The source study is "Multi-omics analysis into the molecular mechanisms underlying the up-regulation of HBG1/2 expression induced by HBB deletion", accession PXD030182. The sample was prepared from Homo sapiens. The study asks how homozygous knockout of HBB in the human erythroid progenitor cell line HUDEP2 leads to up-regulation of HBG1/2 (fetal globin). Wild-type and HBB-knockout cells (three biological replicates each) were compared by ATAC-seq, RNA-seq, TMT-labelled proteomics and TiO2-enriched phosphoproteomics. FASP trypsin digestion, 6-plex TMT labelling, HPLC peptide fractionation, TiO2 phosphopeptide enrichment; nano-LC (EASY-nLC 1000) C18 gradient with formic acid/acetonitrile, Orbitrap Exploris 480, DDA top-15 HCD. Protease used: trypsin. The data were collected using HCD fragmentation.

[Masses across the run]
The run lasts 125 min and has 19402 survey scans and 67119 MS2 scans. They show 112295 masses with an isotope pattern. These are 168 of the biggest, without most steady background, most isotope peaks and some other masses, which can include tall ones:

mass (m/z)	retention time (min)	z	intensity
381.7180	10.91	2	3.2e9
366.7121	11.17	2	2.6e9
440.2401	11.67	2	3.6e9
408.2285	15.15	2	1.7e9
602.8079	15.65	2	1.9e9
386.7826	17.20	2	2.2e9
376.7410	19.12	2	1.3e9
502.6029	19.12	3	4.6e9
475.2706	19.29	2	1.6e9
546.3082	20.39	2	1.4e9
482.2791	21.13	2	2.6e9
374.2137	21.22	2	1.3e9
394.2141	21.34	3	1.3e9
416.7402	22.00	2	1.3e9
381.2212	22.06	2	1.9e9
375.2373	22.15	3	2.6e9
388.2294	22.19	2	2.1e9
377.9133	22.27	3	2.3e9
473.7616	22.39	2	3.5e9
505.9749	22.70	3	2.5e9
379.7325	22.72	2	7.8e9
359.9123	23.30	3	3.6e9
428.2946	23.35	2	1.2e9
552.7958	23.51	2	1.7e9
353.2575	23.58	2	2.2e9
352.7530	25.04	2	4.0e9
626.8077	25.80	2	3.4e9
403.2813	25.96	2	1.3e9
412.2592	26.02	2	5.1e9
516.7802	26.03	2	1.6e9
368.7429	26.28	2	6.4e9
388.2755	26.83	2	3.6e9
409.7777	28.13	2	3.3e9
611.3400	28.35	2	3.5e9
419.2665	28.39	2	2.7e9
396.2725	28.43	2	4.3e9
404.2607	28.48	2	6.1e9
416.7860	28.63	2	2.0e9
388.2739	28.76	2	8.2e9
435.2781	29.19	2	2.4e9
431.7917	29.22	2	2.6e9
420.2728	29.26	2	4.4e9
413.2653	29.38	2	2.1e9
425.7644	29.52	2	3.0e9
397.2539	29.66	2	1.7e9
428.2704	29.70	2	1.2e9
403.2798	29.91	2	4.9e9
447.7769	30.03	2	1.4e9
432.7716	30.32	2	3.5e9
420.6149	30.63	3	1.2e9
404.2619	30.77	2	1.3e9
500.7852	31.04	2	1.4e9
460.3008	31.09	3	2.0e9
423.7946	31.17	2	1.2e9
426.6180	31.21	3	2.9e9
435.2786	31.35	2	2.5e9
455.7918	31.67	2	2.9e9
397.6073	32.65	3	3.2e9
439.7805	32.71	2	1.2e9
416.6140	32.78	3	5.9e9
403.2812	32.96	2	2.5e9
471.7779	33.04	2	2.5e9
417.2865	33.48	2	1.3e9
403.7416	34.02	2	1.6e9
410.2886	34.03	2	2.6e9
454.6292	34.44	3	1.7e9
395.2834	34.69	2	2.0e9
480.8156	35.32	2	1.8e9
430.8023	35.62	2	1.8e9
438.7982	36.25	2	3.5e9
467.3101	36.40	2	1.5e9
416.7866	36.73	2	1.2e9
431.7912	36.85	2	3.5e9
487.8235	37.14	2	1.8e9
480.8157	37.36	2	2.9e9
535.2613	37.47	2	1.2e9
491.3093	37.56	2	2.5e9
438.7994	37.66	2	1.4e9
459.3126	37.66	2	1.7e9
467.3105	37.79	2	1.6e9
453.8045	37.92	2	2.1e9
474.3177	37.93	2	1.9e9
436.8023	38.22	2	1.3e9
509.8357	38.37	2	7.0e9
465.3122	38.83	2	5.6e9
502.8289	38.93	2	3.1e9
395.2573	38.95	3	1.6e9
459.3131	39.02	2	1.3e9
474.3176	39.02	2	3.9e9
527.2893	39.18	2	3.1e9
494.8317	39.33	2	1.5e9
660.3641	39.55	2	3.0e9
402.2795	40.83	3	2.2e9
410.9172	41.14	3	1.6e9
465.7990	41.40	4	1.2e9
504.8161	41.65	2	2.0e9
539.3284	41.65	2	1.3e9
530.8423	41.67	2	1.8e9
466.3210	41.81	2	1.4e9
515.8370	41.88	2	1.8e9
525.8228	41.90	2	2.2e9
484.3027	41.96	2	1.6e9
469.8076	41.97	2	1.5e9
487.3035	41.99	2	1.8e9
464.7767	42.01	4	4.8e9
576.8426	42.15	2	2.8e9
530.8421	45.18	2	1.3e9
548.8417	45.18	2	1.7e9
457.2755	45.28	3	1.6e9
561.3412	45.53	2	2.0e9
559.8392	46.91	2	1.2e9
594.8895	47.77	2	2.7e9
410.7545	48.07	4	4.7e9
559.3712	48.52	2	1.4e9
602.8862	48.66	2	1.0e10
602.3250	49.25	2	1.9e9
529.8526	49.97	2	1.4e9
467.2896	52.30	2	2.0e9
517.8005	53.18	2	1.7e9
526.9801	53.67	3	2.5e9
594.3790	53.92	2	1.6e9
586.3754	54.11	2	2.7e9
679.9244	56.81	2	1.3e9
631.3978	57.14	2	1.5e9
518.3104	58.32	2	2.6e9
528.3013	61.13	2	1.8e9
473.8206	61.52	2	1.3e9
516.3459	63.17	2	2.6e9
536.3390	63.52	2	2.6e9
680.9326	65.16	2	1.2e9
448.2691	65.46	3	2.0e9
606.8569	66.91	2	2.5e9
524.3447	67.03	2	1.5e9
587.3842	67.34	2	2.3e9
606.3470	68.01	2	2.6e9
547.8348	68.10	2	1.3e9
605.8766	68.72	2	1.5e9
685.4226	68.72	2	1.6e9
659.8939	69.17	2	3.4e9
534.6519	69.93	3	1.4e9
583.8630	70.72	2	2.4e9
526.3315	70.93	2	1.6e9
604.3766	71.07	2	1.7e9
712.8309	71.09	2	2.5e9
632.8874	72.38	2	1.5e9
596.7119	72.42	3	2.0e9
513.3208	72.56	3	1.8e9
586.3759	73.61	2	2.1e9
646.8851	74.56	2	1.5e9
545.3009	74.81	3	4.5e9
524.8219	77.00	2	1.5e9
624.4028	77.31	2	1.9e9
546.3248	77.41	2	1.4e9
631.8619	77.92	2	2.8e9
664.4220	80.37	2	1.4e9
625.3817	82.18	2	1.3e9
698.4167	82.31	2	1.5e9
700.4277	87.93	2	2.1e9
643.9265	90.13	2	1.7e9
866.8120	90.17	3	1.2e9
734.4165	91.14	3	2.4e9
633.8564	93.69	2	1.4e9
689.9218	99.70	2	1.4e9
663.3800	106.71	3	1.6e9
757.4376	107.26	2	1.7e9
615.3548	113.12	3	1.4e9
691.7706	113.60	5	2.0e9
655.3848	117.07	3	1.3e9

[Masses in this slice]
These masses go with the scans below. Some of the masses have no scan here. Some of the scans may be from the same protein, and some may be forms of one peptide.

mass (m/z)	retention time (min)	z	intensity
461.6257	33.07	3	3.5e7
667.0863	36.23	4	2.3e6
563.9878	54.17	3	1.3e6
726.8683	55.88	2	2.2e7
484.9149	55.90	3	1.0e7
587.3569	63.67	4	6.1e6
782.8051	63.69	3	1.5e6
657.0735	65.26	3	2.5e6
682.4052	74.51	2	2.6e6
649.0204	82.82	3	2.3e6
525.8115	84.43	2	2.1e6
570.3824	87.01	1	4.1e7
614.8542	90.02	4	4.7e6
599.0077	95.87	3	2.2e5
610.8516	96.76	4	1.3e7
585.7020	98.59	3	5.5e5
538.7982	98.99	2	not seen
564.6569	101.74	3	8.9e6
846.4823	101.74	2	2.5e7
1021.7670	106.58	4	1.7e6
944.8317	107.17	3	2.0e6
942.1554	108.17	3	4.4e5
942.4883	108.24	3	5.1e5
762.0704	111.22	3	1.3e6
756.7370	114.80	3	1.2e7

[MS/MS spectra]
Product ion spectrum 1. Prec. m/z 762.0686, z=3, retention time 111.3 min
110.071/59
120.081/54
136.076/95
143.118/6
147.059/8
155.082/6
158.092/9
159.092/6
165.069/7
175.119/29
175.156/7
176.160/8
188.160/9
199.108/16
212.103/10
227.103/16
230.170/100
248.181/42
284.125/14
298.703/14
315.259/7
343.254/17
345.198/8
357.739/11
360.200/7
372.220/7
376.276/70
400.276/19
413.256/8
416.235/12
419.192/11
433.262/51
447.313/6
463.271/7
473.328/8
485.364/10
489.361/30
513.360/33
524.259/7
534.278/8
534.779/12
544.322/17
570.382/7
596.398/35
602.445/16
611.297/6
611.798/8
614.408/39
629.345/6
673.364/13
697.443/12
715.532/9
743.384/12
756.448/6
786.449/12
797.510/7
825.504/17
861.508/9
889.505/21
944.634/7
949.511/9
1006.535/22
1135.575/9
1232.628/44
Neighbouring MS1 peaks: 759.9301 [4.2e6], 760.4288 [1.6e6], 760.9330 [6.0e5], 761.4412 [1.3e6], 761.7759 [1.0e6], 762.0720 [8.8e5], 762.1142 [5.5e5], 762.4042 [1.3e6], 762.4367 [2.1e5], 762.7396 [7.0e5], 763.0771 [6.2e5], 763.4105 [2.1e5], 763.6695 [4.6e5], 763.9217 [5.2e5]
Ion assignments: 175.119 y1 +R; 360.200 y3 +AN; 544.322 y5 +AL; 673.364 y6 +E; 786.449 y7 +L; 949.511 y8 +Y; 1006.535 y9 +G; 1135.575 y10 +E; 1232.628 y11 +P; 343.254 b1 +[TMT6plex]-L; 400.276 b2 +G; 513.360 b3 +L; 614.408 b4 +T; 889.505 b6 +M[Oxidation]Q; 158.092 y1-NH3; 596.398 b4-H2O; 697.443 b5-CH4SO; 825.504 b6-CH4SO; 315.259 a1; 485.364 a3; 861.508 a6; 284.125 PEG internal; 136.076 imm. Y; 230.170 cleaved tag
Top candidate: [TMT6plex]-LGLTM[Oxidation]QYPEGYLEALANR (high, 99%)
Protein: E3 ubiquitin-protein ligase UHRF1 (UHRF1, Q96T88)

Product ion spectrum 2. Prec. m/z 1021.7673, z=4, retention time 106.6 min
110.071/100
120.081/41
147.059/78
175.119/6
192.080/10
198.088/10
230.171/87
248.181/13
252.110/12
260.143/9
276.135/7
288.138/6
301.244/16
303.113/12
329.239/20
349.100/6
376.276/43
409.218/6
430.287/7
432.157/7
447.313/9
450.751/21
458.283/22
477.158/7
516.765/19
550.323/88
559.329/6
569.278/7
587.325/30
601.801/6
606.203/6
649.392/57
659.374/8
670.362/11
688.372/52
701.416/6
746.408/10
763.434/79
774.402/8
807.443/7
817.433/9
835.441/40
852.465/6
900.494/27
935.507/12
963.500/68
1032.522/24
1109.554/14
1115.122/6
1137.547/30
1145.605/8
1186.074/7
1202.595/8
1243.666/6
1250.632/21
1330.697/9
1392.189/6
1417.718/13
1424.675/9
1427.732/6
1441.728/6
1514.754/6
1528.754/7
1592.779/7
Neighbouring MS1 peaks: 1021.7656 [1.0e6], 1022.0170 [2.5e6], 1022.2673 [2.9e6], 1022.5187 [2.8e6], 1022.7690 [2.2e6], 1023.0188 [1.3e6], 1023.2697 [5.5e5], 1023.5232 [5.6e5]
Ion assignments: 376.276 y1 +K[+229.1629]; 550.323 y2 +C[+71.0371]; 649.392 y3 +V; 763.434 y4 +N; 900.494 y5 +H; 450.751 y5^2; 1202.595 y7 +C[+71.0371]Q; 601.801 y7^2; 935.507 y13^2; 1115.122 y16^2 +LVF; 1243.666 y18^2 +QE; 1330.697 y19^2 +C[+71.0371]; 1417.718 y20^2 +C[+71.0371]; 329.239 b1 +[+229.1629]-V; 458.283 b2 +E; 587.325 b3 +E; 688.372 b4 +T; 835.441 b5 +F; 963.500 b6 +Q; 1137.547 b7 +C[+71.0371]; 1250.632 b8 +I; 1424.675 b9 +C[+71.0371]; 1186.074 b16^2; 1392.189 b20^2; 1441.728 b21^2 +V; 1528.754 b22^2 +C[+71.0371]; 1592.779 b23^2 +Q; 746.408 y4-NH3; 670.362 b4-H2O; 817.433 b5-H2O; 301.244 a1; 430.287 a2; 559.329 a3; 807.443 a5; 1109.554 a7; 252.110 HN internal; 260.143 C[+71.0371]I-CO internal; 276.135 FQ internal; 288.138 C[+71.0371]I internal; 303.113 QC[+71.0371] internal; 349.100 C[+71.0371]C[+71.0371] internal; 432.157 C[+71.0371]QE internal; 477.158 C[+71.0371]C[+71.0371]Q internal; 606.203 C[+71.0371]C[+71.0371]QE internal; 110.071 imm. H; 120.081 imm. F; 230.171 cleaved tag
Top candidate: [+229.1629]-VEETFQC[+71.0371]IC[+71.0371]C[+71.0371]QELVFRPITTVC[+71.0371]QHNVC[+71.0371]K[+229.1629] (fairly high, 90%)
Protein: E3 ubiquitin-protein ligase UHRF1 (UHRF1, Q96T88)

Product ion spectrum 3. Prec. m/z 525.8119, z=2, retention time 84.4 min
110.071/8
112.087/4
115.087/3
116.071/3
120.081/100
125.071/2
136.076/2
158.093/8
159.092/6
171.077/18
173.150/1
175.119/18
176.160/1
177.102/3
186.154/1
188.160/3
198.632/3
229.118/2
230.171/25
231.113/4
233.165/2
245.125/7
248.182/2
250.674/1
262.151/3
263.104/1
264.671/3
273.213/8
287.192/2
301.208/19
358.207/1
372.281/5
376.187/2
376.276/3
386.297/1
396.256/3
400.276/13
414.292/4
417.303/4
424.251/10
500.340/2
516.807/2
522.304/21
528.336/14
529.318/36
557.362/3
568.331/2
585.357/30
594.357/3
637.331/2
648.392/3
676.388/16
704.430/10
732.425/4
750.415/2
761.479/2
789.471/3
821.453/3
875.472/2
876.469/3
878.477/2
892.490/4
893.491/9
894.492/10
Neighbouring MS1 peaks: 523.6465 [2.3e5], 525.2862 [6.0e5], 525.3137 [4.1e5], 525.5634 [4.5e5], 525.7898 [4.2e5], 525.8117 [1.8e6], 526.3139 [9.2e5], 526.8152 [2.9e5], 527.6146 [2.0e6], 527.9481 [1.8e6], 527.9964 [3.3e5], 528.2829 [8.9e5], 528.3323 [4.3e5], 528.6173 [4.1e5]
Ion assignments: 175.119 y1 +R; 262.151 y2 +S; 522.304 y4 +FL; 637.331 y5 +D; 750.415 y6 +L; 301.208 b1 +[TMT6plex]-A; 414.292 b2 +L; 529.318 b3 +D; 676.388 b4 +F; 789.471 b5 +L; 158.093 y1-NH3; 245.125 y2-NH3; 358.207 y3-NH3; 273.213 a1; 386.297 a2; 648.392 a4; 761.479 a5; 516.807 precursor-H2O^2; 229.118 LD internal; 263.104 DF internal; 376.187 LDF internal; 112.087 imm. R-NH3; 120.081 imm. F; 230.171 cleaved tag
Top candidate: [TMT6plex]-ALDFLSR (high, 99%)
Protein: Breast cancer type 2 susceptibility protein (BRCA2, P51587)

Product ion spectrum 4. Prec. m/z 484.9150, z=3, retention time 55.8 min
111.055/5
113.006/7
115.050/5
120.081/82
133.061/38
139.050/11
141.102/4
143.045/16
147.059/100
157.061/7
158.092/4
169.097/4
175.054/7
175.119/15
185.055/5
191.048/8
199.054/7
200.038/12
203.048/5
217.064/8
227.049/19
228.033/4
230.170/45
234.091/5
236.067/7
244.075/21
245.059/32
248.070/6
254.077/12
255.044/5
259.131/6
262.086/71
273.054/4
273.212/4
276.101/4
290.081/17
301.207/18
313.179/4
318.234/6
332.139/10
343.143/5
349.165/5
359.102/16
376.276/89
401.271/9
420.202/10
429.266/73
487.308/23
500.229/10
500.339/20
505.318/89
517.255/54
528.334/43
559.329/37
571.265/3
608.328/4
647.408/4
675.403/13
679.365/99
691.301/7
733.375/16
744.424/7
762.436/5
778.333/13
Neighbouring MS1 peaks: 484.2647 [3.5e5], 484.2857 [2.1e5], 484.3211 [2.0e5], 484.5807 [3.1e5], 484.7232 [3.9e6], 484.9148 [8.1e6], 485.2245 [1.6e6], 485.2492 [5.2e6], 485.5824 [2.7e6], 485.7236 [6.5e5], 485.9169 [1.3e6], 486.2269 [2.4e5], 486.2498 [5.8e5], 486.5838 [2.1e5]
Ion assignments: 175.119 y1 +R; 349.165 y2 +C[+71.0371]; 420.202 y3 +A; 517.255 y4 +P; 259.131 y4^2; 691.301 y5 +C[+71.0371]; 778.333 y6 +S; 301.207 b1 +[+229.1629]-A; 429.266 b2 +Q; 528.334 b3 +V; 675.403 b4 +F; 762.436 b5 +S; 158.092 y1-NH3; 332.139 y2-NH3; 500.229 y4-NH3; 744.424 b5-H2O; 273.212 a1; 401.271 a2; 500.339 a3; 647.408 a4; 343.143 C[+71.0371]PA internal; 120.081 imm. F; 230.170 cleaved tag
Top candidate: [+229.1629]-AQVFSC[+71.0371]PAC[+71.0371]R (fairly high, 90%)
Protein: E3 ubiquitin-protein ligase UHRF1 (UHRF1, Q96T88) (or a close relative)

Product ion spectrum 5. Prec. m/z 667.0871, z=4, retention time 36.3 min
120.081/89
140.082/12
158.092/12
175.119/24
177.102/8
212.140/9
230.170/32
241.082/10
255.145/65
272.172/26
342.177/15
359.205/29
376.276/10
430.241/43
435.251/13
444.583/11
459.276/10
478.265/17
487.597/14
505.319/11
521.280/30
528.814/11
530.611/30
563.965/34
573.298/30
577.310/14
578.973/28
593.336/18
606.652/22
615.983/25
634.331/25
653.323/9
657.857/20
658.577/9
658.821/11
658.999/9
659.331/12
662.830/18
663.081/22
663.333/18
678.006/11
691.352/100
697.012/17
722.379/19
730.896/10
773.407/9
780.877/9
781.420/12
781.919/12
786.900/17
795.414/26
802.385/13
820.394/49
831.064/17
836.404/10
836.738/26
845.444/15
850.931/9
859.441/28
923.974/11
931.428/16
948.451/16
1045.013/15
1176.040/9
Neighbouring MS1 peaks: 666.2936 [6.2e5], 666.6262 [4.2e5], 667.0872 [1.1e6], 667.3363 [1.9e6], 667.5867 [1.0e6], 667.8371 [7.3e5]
Ion assignments: 175.119 y1 +R; 272.172 y2 +P; 359.205 y3 +S; 430.241 y4 +A; 577.310 y5 +F; 634.331 y6 +G; 691.352 y7 +G; 820.394 y8 +E; 948.451 y9 +Q; 459.276 b4^2; 444.583 b7^3 +REE; 730.896 b8^2 +E; 487.597 b8^3; 795.414 b9^2 +E; 530.611 b9^3; 859.441 b10^2 +Q; 573.298 b10^3; 615.983 b11^3 +Q; 658.999 b12^3 +E; 678.006 b13^3 +G; 1045.013 b14^2 +G; 697.012 b14^3; 158.092 y1-NH3; 255.145 y2-NH3; 342.177 y3-NH3; 802.385 y8-H2O; 931.428 y9-NH3; 528.814 b5-NH3^2; 593.336 b6-NH3^2; 657.857 b7-NH3^2; 722.379 b8-NH3^2; 786.900 b9-NH3^2; 850.931 b10-NH3^2; 662.830 precursor-NH3^4; 120.081 imm. F; 230.170 cleaved tag; 659.331 b12^3 isotope; 663.081 precursor-NH3^4 isotope; 663.333 precursor-NH3^4 2nd isotope
Top candidate: [TMT6plex]-ENSK[TMT6plex]REEEEQQEGGFASPR (high, 99%)
Protein: E3 ubiquitin-protein ligase UHRF1 (UHRF1, Q96T88)

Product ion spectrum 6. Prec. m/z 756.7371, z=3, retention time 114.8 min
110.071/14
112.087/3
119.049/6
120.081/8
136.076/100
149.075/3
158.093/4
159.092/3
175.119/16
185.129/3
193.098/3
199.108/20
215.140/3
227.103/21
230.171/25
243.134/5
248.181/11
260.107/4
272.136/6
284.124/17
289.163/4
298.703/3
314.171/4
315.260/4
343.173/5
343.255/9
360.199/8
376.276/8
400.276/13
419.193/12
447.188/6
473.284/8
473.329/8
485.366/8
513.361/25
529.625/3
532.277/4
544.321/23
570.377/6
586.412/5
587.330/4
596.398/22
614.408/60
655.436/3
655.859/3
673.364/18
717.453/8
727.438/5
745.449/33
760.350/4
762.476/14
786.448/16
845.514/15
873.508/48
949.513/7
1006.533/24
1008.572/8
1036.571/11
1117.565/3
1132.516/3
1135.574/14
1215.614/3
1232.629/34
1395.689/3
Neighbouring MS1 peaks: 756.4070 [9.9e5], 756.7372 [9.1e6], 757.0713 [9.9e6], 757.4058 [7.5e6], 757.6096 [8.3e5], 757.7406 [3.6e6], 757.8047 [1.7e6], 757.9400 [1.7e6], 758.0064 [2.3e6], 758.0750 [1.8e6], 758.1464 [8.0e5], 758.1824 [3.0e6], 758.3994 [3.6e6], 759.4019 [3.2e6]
Compared with scan 1, the neutral mass is about 15.99 Da lighter. The peaks in common include that scan's y3, y5, y6, y7, y8, y9, y10 and y11. Shifted by that mass: scan 1's b6 to 873.508.
Ion assignments: 175.119 y1 +R; 289.163 y2 +N; 360.199 y3 +A; 473.284 y4 +L; 544.321 y5 +A; 673.364 y6 +E; 786.448 y7 +L; 949.513 y8 +Y; 1006.533 y9 +G; 1135.574 y10 +E; 1232.629 y11 +P; 1395.689 y12 +Y; 343.255 b1 +[TMT6plex]-L; 400.276 b2 +G; 513.361 b3 +L; 614.408 b4 +T; 745.449 b5 +M; 873.508 b6 +Q; 1036.571 b7 +Y; 158.093 y1-NH3; 272.136 y2-NH3; 343.173 y3-NH3; 1117.565 y10-H2O; 596.398 b4-H2O; 727.438 b5-H2O; 315.260 a1; 485.366 a3; 586.412 a4; 717.453 a5; 845.514 a6; 1008.572 a7; 185.129 AL internal; 199.108 PE-CO internal; 215.140 LT internal; 227.103 PE internal; 243.134 LE internal; 260.107 MQ internal; 284.124 PEG internal; 314.171 LEA internal; 447.188 YPEG internal; 112.087 imm. R-NH3; 136.076 imm. Y; 230.171 cleaved tag
Top candidate: [TMT6plex]-LGLTMQYPEGYLEALANR (high, 99%)
Protein: E3 ubiquitin-protein ligase UHRF1 (UHRF1, Q96T88)

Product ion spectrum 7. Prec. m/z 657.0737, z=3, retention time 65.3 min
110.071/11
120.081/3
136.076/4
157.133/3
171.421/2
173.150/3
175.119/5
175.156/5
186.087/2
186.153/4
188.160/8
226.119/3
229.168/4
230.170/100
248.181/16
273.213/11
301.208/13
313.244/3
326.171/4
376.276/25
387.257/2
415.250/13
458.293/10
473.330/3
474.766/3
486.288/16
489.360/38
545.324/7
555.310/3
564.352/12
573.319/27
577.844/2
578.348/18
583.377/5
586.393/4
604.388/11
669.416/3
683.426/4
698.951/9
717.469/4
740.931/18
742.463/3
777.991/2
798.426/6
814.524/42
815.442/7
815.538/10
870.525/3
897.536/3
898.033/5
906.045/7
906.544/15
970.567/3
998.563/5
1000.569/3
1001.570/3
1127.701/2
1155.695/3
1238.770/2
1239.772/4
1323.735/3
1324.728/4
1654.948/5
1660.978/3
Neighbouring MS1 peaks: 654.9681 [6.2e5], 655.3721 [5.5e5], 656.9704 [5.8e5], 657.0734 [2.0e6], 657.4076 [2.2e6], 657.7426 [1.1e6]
Ion assignments: 376.276 y1 +K[TMT6plex]; 489.360 y2 +L; 604.388 y3 +D; 717.469 y4 +L; 814.524 y5 +P; 586.393 y6^2 +K[TMT6plex]; 698.951 y8^2 +PQ; 742.463 y9^2 +S; 777.991 y10^2 +A; 301.208 b1 +[TMT6plex]-A; 415.250 b2 +N; 486.288 b3 +A; 573.319 b4 +S; 798.426 b6 +PQ; 1155.695 b7 +K[TMT6plex]; 578.348 b7^2; 740.931 b10^2 +PLD; 555.310 b4-H2O; 273.213 a1; 387.257 a2; 458.293 a3; 545.324 a4; 1127.701 a7; 186.087 NA internal; 226.119 PQ internal; 326.171 PLD internal; 583.377 PQK[TMT6plex] internal; 683.426 K[TMT6plex]PLD internal; 230.170 cleaved tag
Top candidate: [TMT6plex]-ANASPQK[TMT6plex]PLDLK[TMT6plex] (high, 99%)
Protein: Nuclear receptor corepressor 2 (NCOR2, Q9Y618)

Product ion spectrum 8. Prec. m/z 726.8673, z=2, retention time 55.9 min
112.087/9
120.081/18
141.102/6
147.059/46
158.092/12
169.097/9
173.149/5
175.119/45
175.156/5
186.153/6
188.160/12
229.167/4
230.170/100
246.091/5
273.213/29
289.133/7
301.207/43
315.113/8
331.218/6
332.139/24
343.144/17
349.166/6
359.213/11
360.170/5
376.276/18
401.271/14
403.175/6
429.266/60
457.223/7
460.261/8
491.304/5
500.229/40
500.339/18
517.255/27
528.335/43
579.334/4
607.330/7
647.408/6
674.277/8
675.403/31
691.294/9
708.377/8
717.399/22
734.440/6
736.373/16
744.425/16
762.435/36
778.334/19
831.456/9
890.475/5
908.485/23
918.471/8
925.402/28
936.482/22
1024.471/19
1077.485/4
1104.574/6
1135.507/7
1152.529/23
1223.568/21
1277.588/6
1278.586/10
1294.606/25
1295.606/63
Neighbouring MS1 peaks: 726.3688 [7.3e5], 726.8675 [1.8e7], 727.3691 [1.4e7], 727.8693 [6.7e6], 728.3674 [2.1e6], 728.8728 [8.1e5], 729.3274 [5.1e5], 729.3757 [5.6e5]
Same neutral mass as scan 4, at another charge and at about the same time. The peaks in common include that scan's b2, b3, b4, b5, y1, y2, y4 and y6.
Ion assignments: 175.119 y1 +R; 349.166 y2 +C[+71.0371]; 517.255 y4 +PA; 778.334 y6 +SC[+71.0371]; 925.402 y7 +F; 1024.471 y8 +V; 1152.529 y9 +Q; 301.207 b1 +[+229.1629]-A; 429.266 b2 +Q; 528.335 b3 +V; 675.403 b4 +F; 762.435 b5 +S; 936.482 b6 +C[+71.0371]; 1104.574 b8 +PA; 158.092 y1-NH3; 332.139 y2-NH3; 403.175 y3-NH3; 500.229 y4-NH3; 674.277 y5-NH3; 1135.507 y9-NH3; 744.425 b5-H2O; 918.471 b6-H2O; 273.213 a1; 401.271 a2; 500.339 a3; 647.408 a4; 734.440 a5; 908.485 a6; 141.102 PA-CO internal; 169.097 PA internal; 246.091 AC[+71.0371] internal; 343.144 C[+71.0371]PA internal; 112.087 imm. R-NH3; 120.081 imm. F; 230.170 cleaved tag
Top candidate: [+229.1629]-AQVFSC[+71.0371]PAC[+71.0371]R (fairly high, 90%)
Protein: E3 ubiquitin-protein ligase UHRF1 (UHRF1, Q96T88) (or a close relative)

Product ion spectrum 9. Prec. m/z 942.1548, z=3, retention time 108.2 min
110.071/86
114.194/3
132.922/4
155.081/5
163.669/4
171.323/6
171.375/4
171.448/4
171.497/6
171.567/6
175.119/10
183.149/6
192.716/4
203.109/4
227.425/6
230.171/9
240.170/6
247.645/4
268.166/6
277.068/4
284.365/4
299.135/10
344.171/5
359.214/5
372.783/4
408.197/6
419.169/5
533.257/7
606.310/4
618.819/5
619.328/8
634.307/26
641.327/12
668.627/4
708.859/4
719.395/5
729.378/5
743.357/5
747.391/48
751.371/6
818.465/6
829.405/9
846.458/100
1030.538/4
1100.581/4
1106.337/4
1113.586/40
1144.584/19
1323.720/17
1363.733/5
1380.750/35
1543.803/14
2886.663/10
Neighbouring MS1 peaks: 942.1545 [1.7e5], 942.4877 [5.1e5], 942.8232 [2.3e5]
Ion assignments: 175.119 y1 +R; 1113.586 y10; 1323.720 y12 +PI; 1380.750 y13 +G; 1543.803 y14 +Y; 359.214 b1 +[+229.1629]-E; 533.257 b2 +C[+71.0371]; 634.307 b3 +T; 747.391 b4 +I; 846.458 b5 +V; 1030.538 b7 +PS; 1144.584 b8 +N; 641.327 b9^2 +H; 751.371 b11^2 +YG; 344.171 y2-NH3; 829.405 y7-NH3; 1363.733 y13-NH3; 729.378 b4-H2O; 606.310 a3; 719.395 a4; 818.465 a5; 155.081 GP internal; 268.166 GPI internal; 299.135 PSN internal; 110.071 imm. H; 230.171 cleaved tag
Top candidate: [+229.1629]-EC[+71.0371]TIVPSNHYGPIPGIPVGTMWR (fairly high, 90%)
Protein: E3 ubiquitin-protein ligase UHRF1 (UHRF1, Q96T88)

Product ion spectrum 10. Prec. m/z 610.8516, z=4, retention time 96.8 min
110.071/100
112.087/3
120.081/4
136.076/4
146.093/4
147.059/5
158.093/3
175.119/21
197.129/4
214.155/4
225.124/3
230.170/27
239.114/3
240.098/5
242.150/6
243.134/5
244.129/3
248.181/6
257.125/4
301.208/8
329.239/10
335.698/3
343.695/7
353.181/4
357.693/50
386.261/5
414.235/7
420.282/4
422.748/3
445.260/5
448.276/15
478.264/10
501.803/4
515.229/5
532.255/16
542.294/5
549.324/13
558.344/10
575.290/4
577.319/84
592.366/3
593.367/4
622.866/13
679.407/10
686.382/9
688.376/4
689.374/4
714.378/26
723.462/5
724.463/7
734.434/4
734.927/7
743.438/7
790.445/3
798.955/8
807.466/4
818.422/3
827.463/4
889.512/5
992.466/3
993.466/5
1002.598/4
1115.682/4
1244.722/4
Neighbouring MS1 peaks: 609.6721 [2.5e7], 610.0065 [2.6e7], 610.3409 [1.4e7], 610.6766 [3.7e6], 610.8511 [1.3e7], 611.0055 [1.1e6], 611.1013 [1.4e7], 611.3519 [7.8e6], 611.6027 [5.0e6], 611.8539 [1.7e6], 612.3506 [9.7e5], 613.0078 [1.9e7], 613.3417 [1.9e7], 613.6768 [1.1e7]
Ion assignments: 175.119 y1 +R; 532.255 y4 +PME; 889.512 y5 +K[TMT6plex]; 445.260 y5^2; 1002.598 y6 +I; 501.803 y6^2; 1115.682 y7 +L; 558.344 y7^2; 1244.722 y8 +E; 622.866 y8^2; 679.407 y9^2 +L; 743.438 y10^2 +Q; 807.466 y11^2 +Q; 301.208 b1 +[TMT6plex]-A; 448.276 b2 +F; 577.319 b3 +E; 714.378 b4 +H; 357.693 b4^2; 827.463 b5 +L; 414.235 b5^2; 478.264 b6^2 +Q; 542.294 b7^2 +Q; 158.093 y1-NH3; 515.229 y4-NH3; 734.434 y10-H2O^2; 734.927 y10-NH3^2; 798.955 y11-NH3^2; 420.282 a2; 549.324 a3; 686.382 a4; 214.155 LQ-CO internal; 225.124 LE-H2O internal; 242.150 LQ internal; 243.134 LE internal; 257.125 QQ internal; 110.071 imm. H; 112.087 imm. R-NH3; 120.081 imm. F; 230.170 cleaved tag
Top candidate: [TMT6plex]-AFEHLQQLELIK[TMT6plex]PMER (high, 99%)
Protein: Origin recognition complex subunit 4 (ORC4, O43929)

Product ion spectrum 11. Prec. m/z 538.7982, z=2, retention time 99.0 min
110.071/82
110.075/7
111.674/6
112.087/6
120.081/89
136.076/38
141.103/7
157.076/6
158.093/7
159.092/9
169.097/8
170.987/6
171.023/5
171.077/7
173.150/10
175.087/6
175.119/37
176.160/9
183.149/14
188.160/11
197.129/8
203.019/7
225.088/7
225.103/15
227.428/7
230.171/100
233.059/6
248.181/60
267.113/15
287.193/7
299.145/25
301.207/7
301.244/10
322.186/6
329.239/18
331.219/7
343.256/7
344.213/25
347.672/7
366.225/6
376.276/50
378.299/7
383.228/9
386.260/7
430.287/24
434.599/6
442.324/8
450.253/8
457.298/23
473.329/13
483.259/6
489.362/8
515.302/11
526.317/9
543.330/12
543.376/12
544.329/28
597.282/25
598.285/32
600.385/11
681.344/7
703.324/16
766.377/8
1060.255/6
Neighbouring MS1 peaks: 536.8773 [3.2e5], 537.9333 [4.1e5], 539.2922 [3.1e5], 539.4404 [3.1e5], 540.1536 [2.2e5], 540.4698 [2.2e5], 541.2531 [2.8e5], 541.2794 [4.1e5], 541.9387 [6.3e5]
Ion assignments: nothing assigned
Top candidate: no confident match

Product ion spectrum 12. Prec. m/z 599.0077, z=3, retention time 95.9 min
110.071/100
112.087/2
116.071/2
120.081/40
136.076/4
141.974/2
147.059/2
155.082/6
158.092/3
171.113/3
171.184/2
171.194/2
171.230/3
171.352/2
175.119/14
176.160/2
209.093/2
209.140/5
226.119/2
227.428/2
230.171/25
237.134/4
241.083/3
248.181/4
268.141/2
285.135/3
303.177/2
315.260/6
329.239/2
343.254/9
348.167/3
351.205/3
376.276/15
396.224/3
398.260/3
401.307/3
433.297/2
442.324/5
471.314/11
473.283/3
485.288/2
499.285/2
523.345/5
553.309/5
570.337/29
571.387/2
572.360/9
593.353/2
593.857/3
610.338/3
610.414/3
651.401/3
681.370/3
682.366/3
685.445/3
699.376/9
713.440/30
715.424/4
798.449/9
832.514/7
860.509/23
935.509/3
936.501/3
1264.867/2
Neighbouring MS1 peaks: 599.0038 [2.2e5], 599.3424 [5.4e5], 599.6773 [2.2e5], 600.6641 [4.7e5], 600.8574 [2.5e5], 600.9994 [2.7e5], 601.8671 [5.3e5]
Ion assignments: 175.119 y1 +R; 303.177 y2 +Q; 473.283 y4 +GL; 570.337 y5 +P; 699.376 y6 +E; 798.449 y7 +V; 935.509 y8 +H; 343.254 b1 +[TMT6plex]-I; 471.314 b2 +Q; 713.440 b4 +EL; 860.509 b5 +F; 499.285 b6^2 +H; 158.092 y1-NH3; 553.309 y5-NH3; 681.370 y6-H2O; 315.260 a1; 572.360 a3; 685.445 a4; 832.514 a5; 155.082 PG internal; 171.113 GL internal; 209.140 HV-CO internal; 237.134 HV internal; 285.135 FH internal; 396.224 PGLQ internal; 110.071 imm. H; 112.087 imm. R-NH3; 120.081 imm. F; 230.171 cleaved tag
Top candidate: [TMT6plex]-IQELFHVEPGLQR (high, 99%)
Protein: E3 ubiquitin-protein ligase UHRF1 (UHRF1, Q96T88)

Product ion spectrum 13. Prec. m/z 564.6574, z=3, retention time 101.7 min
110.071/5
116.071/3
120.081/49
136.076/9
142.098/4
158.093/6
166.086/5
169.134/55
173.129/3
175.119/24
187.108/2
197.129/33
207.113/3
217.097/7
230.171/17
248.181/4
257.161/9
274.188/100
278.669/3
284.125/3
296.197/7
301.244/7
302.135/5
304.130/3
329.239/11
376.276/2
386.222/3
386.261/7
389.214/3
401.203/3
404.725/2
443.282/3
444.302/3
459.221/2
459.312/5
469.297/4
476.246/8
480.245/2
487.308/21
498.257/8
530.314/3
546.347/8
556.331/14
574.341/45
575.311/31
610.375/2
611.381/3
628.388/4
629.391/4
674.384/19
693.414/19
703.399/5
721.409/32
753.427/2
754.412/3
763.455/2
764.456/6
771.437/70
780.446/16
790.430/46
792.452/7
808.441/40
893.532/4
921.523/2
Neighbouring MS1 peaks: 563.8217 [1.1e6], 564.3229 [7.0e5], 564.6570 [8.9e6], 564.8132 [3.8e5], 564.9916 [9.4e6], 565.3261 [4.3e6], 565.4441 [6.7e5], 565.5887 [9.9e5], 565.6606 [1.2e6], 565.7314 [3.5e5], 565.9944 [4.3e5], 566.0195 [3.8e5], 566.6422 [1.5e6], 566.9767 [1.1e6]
Ion assignments: 175.119 y1 +R; 274.188 y2 +V; 389.214 y3 +D; 476.246 y4 +S; 575.311 y5 +V; 674.384 y6 +V; 771.437 y7 +P; 386.222 y7^2; 329.239 b1 +[TMT6plex]-V; 386.261 b2 +G; 487.308 b3 +T; 574.341 b4 +S; 721.409 b5 +F; 808.441 b6 +S; 921.523 b7 +I; 158.093 y1-NH3; 257.161 y2-NH3; 459.221 y4-NH3; 753.427 y7-H2O; 754.412 y7-NH3; 469.297 b3-H2O; 556.331 b4-H2O; 703.399 b5-H2O; 790.430 b6-H2O; 301.244 a1; 459.312 a3; 546.347 a4; 693.414 a5; 780.446 a6; 893.532 a7; 169.134 PV-CO internal; 187.108 VS internal; 197.129 PV internal; 284.125 VSD-H2O internal; 296.197 PVV internal; 302.135 VSD internal; 401.203 VVSD internal; 498.257 PVVSD internal; 120.081 imm. F; 230.171 cleaved tag
Top candidate: [TMT6plex]-VGTSFSIPVVSDVR (high, 99%)
Protein: Ribosomal RNA small subunit methyltransferase NEP1 (EMG1, Q92979)

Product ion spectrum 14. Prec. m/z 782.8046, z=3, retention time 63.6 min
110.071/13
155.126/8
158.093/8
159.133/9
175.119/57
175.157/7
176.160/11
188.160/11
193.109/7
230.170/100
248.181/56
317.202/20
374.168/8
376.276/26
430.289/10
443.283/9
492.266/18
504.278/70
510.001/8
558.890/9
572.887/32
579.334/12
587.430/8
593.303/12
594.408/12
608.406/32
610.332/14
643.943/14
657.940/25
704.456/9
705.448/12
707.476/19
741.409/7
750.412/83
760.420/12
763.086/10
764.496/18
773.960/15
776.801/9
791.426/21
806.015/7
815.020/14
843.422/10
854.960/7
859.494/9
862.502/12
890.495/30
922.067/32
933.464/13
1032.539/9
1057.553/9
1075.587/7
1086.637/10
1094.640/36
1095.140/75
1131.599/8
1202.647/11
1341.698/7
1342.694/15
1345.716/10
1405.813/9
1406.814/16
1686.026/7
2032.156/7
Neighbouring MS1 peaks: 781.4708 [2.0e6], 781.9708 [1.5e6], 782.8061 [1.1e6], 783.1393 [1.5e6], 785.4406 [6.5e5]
Ion assignments: 175.119 y1 +R; 504.278 y4 +ISE; 933.464 y8; 1032.539 y9 +V; 1131.599 y10 +V; 1202.647 y11 +A; 587.430 b1 +[TMT6plex]-K[TMT6plex]; 572.887 b4^2 +K[TMT6plex]AE; 608.406 b5^2 +A; 657.940 b6^2 +V; 707.476 b7^2 +V; 764.496 b8^2 +N; 815.020 b9^2 +T; 922.067 b11^2 +VD; 1086.637 b14^2 +ISE; 158.093 y1-NH3; 374.168 y3-NH3; 806.015 b9-H2O^2; 776.801 precursor-H2O^3; 230.170 cleaved tag
Top candidate: [TMT6plex]-K[TMT6plex]K[TMT6plex]AEAVVNTVDISER (high, 99%)
Protein: pre-rRNA 2'-O-ribose RNA methyltransferase FTSJ3 (FTSJ3, Q8IY81)

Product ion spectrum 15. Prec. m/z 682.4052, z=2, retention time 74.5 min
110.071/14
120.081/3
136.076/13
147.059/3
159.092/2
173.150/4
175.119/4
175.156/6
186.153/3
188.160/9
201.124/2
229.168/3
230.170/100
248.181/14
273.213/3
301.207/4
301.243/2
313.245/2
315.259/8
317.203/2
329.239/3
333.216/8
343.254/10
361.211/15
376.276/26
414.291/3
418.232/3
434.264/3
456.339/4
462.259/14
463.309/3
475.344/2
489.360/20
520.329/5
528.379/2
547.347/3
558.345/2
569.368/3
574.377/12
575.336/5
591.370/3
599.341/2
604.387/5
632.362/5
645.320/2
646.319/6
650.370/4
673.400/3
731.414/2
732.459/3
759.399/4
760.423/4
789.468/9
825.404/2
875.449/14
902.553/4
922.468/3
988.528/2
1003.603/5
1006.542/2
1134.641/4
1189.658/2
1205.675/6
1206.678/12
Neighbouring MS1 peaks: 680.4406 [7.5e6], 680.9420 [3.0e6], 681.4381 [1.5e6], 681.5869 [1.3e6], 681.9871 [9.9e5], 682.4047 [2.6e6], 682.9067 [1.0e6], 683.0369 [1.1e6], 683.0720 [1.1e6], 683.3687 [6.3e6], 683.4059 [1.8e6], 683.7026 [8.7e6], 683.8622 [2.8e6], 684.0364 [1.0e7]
Ion assignments: 376.276 y1 +K[TMT6plex]; 489.360 y2 +L; 604.387 y3 +D; 789.468 y5 +GQ; 902.553 y6 +L; 1003.603 y7 +T; 361.211 b1 +[TMT6plex]-M; 462.259 b2 +T; 632.362 b4 +LG; 760.423 b5 +Q; 875.449 b6 +D; 988.528 b7 +L; 333.216 a1; 434.264 a2; 547.347 a3; 673.400 precursor-H2O^2; 230.170 cleaved tag
Top candidate: [TMT6plex]-MTLGQDLK[TMT6plex] (high, 99%)
Protein: Breast cancer type 2 susceptibility protein (BRCA2, P51587)

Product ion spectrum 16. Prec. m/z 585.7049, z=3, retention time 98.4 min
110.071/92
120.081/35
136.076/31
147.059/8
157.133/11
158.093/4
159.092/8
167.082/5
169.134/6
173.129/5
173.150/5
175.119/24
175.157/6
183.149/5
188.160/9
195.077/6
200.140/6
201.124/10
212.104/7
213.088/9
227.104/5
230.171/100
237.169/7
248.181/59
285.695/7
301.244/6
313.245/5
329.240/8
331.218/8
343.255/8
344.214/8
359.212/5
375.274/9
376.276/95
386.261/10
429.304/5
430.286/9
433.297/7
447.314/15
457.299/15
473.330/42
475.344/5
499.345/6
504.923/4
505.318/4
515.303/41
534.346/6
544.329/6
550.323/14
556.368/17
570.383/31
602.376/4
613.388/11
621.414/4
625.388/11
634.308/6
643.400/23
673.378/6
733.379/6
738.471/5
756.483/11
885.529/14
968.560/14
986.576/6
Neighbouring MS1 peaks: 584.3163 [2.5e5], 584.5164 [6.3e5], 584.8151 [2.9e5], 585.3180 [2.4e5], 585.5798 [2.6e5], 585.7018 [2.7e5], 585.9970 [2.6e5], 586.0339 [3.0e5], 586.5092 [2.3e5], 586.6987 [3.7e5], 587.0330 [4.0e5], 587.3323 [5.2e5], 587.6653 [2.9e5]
Ion assignments: 376.276 y1 +K[TMT6plex]; 473.330 y2 +P; 237.169 y2^2; 570.383 y3 +P; 285.695 y3^2; 344.214 b1 +[TMT6plex]-N; 457.299 b2 +L; 556.368 b3 +V; 643.400 b4 +S; 756.483 b5 +I; 885.529 b6 +E; 986.576 b7 +T; 625.388 b4-H2O; 738.471 b5-H2O; 968.560 b7-H2O; 429.304 a2; 230.171 cleaved tag
Top candidate: [TMT6plex]-NLVSIETVVPPK[TMT6plex] with an M+1 precursor (fairly high, 90%)
Protein: Breast cancer type 2 susceptibility protein (BRCA2, P51587)

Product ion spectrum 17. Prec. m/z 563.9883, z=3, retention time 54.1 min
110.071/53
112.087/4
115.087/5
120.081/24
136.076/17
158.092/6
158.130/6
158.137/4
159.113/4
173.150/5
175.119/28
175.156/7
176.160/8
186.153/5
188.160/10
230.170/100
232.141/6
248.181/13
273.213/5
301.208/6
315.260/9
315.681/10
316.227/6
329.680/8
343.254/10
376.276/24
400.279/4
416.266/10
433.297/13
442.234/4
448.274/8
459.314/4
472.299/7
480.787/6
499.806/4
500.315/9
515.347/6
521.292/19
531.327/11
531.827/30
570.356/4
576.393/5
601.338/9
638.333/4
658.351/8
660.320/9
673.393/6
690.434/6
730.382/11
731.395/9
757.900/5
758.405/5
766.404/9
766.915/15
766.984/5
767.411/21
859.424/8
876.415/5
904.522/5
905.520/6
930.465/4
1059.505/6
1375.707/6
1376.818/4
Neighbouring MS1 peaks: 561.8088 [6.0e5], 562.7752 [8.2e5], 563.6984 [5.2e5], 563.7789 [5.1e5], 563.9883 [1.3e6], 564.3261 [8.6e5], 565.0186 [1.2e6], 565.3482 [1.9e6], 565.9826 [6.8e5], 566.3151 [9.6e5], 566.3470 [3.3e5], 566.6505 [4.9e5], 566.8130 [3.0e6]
Ion assignments: 175.119 y1 +R; 316.227 y3^2 +VK[TMT6plex]; 416.266 y5^2 +AE; 480.787 y6^2 +E; 343.254 b1 +[TMT6plex]-L; 472.299 b2 +E; 601.338 b3 +E; 730.382 b4 +E; 859.424 b5 +E; 930.465 b6 +A; 1059.505 b7 +E; 158.092 y1-NH3; 515.347 y2-NH3; 315.260 a1; 112.087 imm. R-NH3; 230.170 cleaved tag
Top candidate: [TMT6plex]-LEEEEAEVK[TMT6plex]R (high, 99%)
Protein: Bromodomain-containing protein 8 (BRD8, Q9H0E9)

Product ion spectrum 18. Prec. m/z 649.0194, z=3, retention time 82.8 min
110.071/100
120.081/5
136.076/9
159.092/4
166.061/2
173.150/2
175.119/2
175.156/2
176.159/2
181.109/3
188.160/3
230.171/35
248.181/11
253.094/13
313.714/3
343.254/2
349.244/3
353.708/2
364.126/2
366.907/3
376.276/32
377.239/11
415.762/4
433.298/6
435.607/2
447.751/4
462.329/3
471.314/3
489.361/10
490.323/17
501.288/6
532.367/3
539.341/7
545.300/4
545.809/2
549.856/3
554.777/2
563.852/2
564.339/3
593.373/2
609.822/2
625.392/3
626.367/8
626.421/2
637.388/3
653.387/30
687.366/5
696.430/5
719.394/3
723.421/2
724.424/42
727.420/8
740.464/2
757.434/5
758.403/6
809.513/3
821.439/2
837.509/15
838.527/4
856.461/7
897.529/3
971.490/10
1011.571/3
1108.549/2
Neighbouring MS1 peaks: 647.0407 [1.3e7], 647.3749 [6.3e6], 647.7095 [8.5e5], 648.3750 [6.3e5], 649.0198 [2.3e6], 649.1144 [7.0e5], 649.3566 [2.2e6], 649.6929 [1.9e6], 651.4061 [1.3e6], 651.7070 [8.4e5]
Ion assignments: 376.276 y1 +K[TMT6plex]; 539.341 y2 +Y; 626.367 y3 +S; 727.420 y4 +T; 856.461 y5 +E; 971.490 y6 +D; 1108.549 y7 +H; 554.777 y7^2; 377.239 b1 +[TMT6plex]-F; 490.323 b2 +I; 653.387 b3 +Y; 724.424 b4 +A; 837.509 b5 +I; 545.300 b7^2 +HD; 609.822 b8^2 +E; 349.244 a1; 462.329 a2; 625.392 a3; 696.430 a4; 809.513 a5; 253.094 HD internal; 110.071 imm. H; 120.081 imm. F; 136.076 imm. Y; 230.171 cleaved tag
Top candidate: [TMT6plex]-FIYAIHDETSYK[TMT6plex] (high, 99%)
Protein: Breast cancer type 2 susceptibility protein (BRCA2, P51587)

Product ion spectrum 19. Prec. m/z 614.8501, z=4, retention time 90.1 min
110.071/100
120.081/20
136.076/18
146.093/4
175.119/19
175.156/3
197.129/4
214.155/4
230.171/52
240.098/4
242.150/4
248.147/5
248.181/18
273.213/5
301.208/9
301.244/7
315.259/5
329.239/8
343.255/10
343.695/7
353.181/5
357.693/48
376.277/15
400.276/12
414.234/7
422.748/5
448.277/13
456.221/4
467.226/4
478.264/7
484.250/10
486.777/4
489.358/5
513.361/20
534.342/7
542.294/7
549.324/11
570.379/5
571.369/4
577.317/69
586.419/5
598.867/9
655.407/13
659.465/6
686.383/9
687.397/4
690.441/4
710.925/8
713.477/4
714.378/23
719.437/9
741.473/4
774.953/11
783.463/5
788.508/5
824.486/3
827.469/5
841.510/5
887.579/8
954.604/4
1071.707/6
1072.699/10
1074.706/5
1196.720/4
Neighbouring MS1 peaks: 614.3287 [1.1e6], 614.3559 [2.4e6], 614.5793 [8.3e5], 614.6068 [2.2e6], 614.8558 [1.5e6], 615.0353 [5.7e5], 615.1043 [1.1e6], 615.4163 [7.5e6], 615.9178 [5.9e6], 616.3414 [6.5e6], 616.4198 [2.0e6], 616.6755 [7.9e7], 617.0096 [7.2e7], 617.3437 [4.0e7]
Relative to scan 10, this peptide measures about 15.99 Da heavier. Shared peaks include that scan's b3, b4, b4^2, b5, b5^2, b6^2, b7^2 and y1.
Ion assignments: 175.119 y1 +R; 301.208 b1 +[TMT6plex]-A; 448.277 b2 +F; 577.317 b3 +E; 714.378 b4 +H; 357.693 b4^2; 827.469 b5 +L; 414.234 b5^2; 478.264 b6^2 +Q; 542.294 b7^2 +Q; 484.250 y4-CH4SO; 841.510 y5-CH4SO; 1196.720 y8-CH4SO; 273.213 a1; 549.324 a3; 686.383 a4; 214.155 LQ-CO internal; 242.150 LQ internal; 713.477 ELIK[TMT6plex] internal; 110.071 imm. H; 120.081 imm. F; 230.171 cleaved tag
Top candidate: [TMT6plex]-AFEHLQQLELIK[TMT6plex]PM[Oxidation]ER (high, 99%)
Protein: Origin recognition complex subunit 4 (ORC4, O43929)

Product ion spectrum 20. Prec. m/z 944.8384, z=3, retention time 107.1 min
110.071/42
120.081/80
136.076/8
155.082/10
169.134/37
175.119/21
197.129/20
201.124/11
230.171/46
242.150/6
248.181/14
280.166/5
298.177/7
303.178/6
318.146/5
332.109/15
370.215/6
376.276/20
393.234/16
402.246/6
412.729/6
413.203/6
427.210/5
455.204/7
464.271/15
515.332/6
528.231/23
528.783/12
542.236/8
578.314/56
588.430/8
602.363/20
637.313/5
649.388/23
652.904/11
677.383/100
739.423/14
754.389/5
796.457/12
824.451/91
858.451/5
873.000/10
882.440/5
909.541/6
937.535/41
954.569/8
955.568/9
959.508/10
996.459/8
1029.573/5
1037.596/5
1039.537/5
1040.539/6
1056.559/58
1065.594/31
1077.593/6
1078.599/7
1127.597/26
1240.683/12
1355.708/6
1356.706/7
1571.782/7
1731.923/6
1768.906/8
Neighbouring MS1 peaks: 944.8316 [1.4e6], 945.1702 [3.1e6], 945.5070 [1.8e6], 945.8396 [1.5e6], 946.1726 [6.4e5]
Ion assignments: 175.119 y1 +R; 303.178 y2 +Q; 402.246 y3 +V; 515.332 y4 +I; 602.363 y5 +S; 739.423 y6 +H; 370.215 y6^2; 959.508 y8 +GY; 1056.559 y9 +P; 528.783 y9^2; 1127.597 y10 +A; 1240.683 y11 +I; 1355.708 y12 +D; 1571.782 y14 +TD; 393.234 b1 +[TMT6plex]-Y; 464.271 b2 +A; 578.314 b3 +N; 677.383 b4 +V; 824.451 b5 +F; 937.535 b6 +L; 1065.594 b7 +Q; 1039.537 y9-NH3; 649.388 a4; 796.457 a5; 909.541 a6; 1037.596 a7; 155.082 PG internal; 169.134 PV-CO internal; 197.129 PV internal; 201.124 VT internal; 242.150 LQ internal; 280.166 PVT-H2O internal; 298.177 PVT internal; 318.146 PGY internal; 332.109 TDD internal; 413.203 PVTD internal; 455.204 PGYH internal; 528.231 PVTDD internal; 542.236 PGYHS internal; 110.071 imm. H; 120.081 imm. F; 136.076 imm. Y; 230.171 cleaved tag; 1040.539 y9-NH3 isotope; 1356.706 y12 isotope
Top candidate: [TMT6plex]-YANVFLQPVTDDIAPGYHSIVQR (high, 99%)
Protein: Bromodomain-containing protein 8 (BRD8, Q9H0E9)

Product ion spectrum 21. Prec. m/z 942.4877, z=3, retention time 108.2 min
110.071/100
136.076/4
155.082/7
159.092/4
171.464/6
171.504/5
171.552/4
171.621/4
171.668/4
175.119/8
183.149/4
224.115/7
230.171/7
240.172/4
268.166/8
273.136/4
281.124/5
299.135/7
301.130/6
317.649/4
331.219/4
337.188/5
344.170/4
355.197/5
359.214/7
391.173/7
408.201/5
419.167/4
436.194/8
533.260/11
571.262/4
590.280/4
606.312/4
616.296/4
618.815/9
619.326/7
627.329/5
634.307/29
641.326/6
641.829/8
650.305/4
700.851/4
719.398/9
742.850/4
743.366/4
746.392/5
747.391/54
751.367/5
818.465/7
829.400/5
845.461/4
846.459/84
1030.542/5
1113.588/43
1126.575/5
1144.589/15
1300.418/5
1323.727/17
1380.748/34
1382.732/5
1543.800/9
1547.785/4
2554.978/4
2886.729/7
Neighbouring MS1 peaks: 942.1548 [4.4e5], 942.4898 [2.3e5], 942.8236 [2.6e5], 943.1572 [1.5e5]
Ion assignments: 175.119 y1 +R; 650.305 y5; 1113.588 y10; 1323.727 y12 +PI; 1380.748 y13 +G; 1543.800 y14 +Y; 359.214 b1 +[+229.1629]-E; 533.260 b2 +C[+71.0371]; 634.307 b3 +T; 747.391 b4 +I; 846.459 b5 +V; 1030.542 b7 +PS; 1144.589 b8 +N; 641.326 b9^2 +H; 751.367 b11^2 +YG; 344.170 y2-NH3; 829.400 y7-NH3; 616.296 b3-H2O; 1126.575 b8-H2O; 742.850 b11-NH3^2; 331.219 a1; 606.312 a3; 719.398 a4; 818.465 a5; 155.082 GP internal; 268.166 GPI internal; 273.136 HY-CO internal; 281.124 PSN-H2O internal; 299.135 PSN internal; 301.130 HY internal; 355.197 PVGT internal; 436.194 PSNH internal; 110.071 imm. H; 136.076 imm. Y; 159.092 imm. W; 230.171 cleaved tag; 641.829 b9^2 isotope
Top candidate: [+229.1629]-EC[+71.0371]TIVPSNHYGPIPGIPVGTMWR with an M+1 precursor (fairly high, 90%)
Protein: E3 ubiquitin-protein ligase UHRF1 (UHRF1, Q96T88)

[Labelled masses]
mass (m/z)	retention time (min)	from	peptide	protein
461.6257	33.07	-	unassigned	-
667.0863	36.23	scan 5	[TMT6plex]-ENSK[TMT6plex]REEEEQQEGGFASPR	UHRF1
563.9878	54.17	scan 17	[TMT6plex]-LEEEEAEVK[TMT6plex]R	BRD8
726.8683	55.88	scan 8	[+229.1629]-AQVFSC[+71.0371]PAC[+71.0371]R	UHRF1 (or a close relative)
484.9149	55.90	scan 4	[+229.1629]-AQVFSC[+71.0371]PAC[+71.0371]R	UHRF1 (or a close relative)
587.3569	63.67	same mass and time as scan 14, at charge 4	[TMT6plex]-K[TMT6plex]K[TMT6plex]AEAVVNTVDISER	FTSJ3
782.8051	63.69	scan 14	[TMT6plex]-K[TMT6plex]K[TMT6plex]AEAVVNTVDISER	FTSJ3
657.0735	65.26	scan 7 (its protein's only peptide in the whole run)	[TMT6plex]-ANASPQK[TMT6plex]PLDLK[TMT6plex]	NCOR2 (rests on one peptide)
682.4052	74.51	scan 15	[TMT6plex]-MTLGQDLK[TMT6plex]	BRCA2
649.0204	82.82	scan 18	[TMT6plex]-FIYAIHDETSYK[TMT6plex]	BRCA2
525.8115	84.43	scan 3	[TMT6plex]-ALDFLSR	BRCA2
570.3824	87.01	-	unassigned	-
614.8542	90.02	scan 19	[TMT6plex]-AFEHLQQLELIK[TMT6plex]PM[Oxidation]ER	ORC4
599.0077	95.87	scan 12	[TMT6plex]-IQELFHVEPGLQR	UHRF1
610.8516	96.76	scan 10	[TMT6plex]-AFEHLQQLELIK[TMT6plex]PMER	ORC4
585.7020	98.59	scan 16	[TMT6plex]-NLVSIETVVPPK[TMT6plex] with an M+1 precursor	BRCA2
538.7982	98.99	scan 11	unassigned	-
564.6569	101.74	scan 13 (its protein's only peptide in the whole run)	[TMT6plex]-VGTSFSIPVVSDVR	EMG1 (rests on one peptide)
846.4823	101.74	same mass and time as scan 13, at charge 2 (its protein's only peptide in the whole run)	[TMT6plex]-VGTSFSIPVVSDVR	EMG1 (rests on one peptide)
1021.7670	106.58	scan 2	[+229.1629]-VEETFQC[+71.0371]IC[+71.0371]C[+71.0371]QELVFRPITTVC[+71.0371]QHNVC[+71.0371]K[+229.1629]	UHRF1
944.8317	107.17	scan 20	[TMT6plex]-YANVFLQPVTDDIAPGYHSIVQR	BRD8
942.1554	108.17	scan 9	[+229.1629]-EC[+71.0371]TIVPSNHYGPIPGIPVGTMWR	UHRF1
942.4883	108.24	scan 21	[+229.1629]-EC[+71.0371]TIVPSNHYGPIPGIPVGTMWR with an M+1 precursor	UHRF1
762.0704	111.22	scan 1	[TMT6plex]-LGLTM[Oxidation]QYPEGYLEALANR	UHRF1
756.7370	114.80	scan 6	[TMT6plex]-LGLTMQYPEGYLEALANR	UHRF1

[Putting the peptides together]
- Scans 1, 2, 4, 5, 6, 8, 9, 12 and 21: 6 peptides of E3 ubiquitin-protein ligase UHRF1 (UHRF1, Q96T88). These scans cover residues 32-44, 409-431, 601-618, 623-641, 718-745 and 754-763 of its 793 residues. 1 of the peptides could also come from a close relative.
- Scans 3, 15, 16 and 18: 4 peptides of Breast cancer type 2 susceptibility protein (BRCA2, P51587). These scans cover residues 590-601, 965-972, 1603-1614 and 3270-3276 of its 3418 residues.
- Scans 17 and 20: 2 peptides of Bromodomain-containing protein 8 (BRD8, Q9H0E9). These scans cover residues 151-160 and 728-750 of its 1235 residues.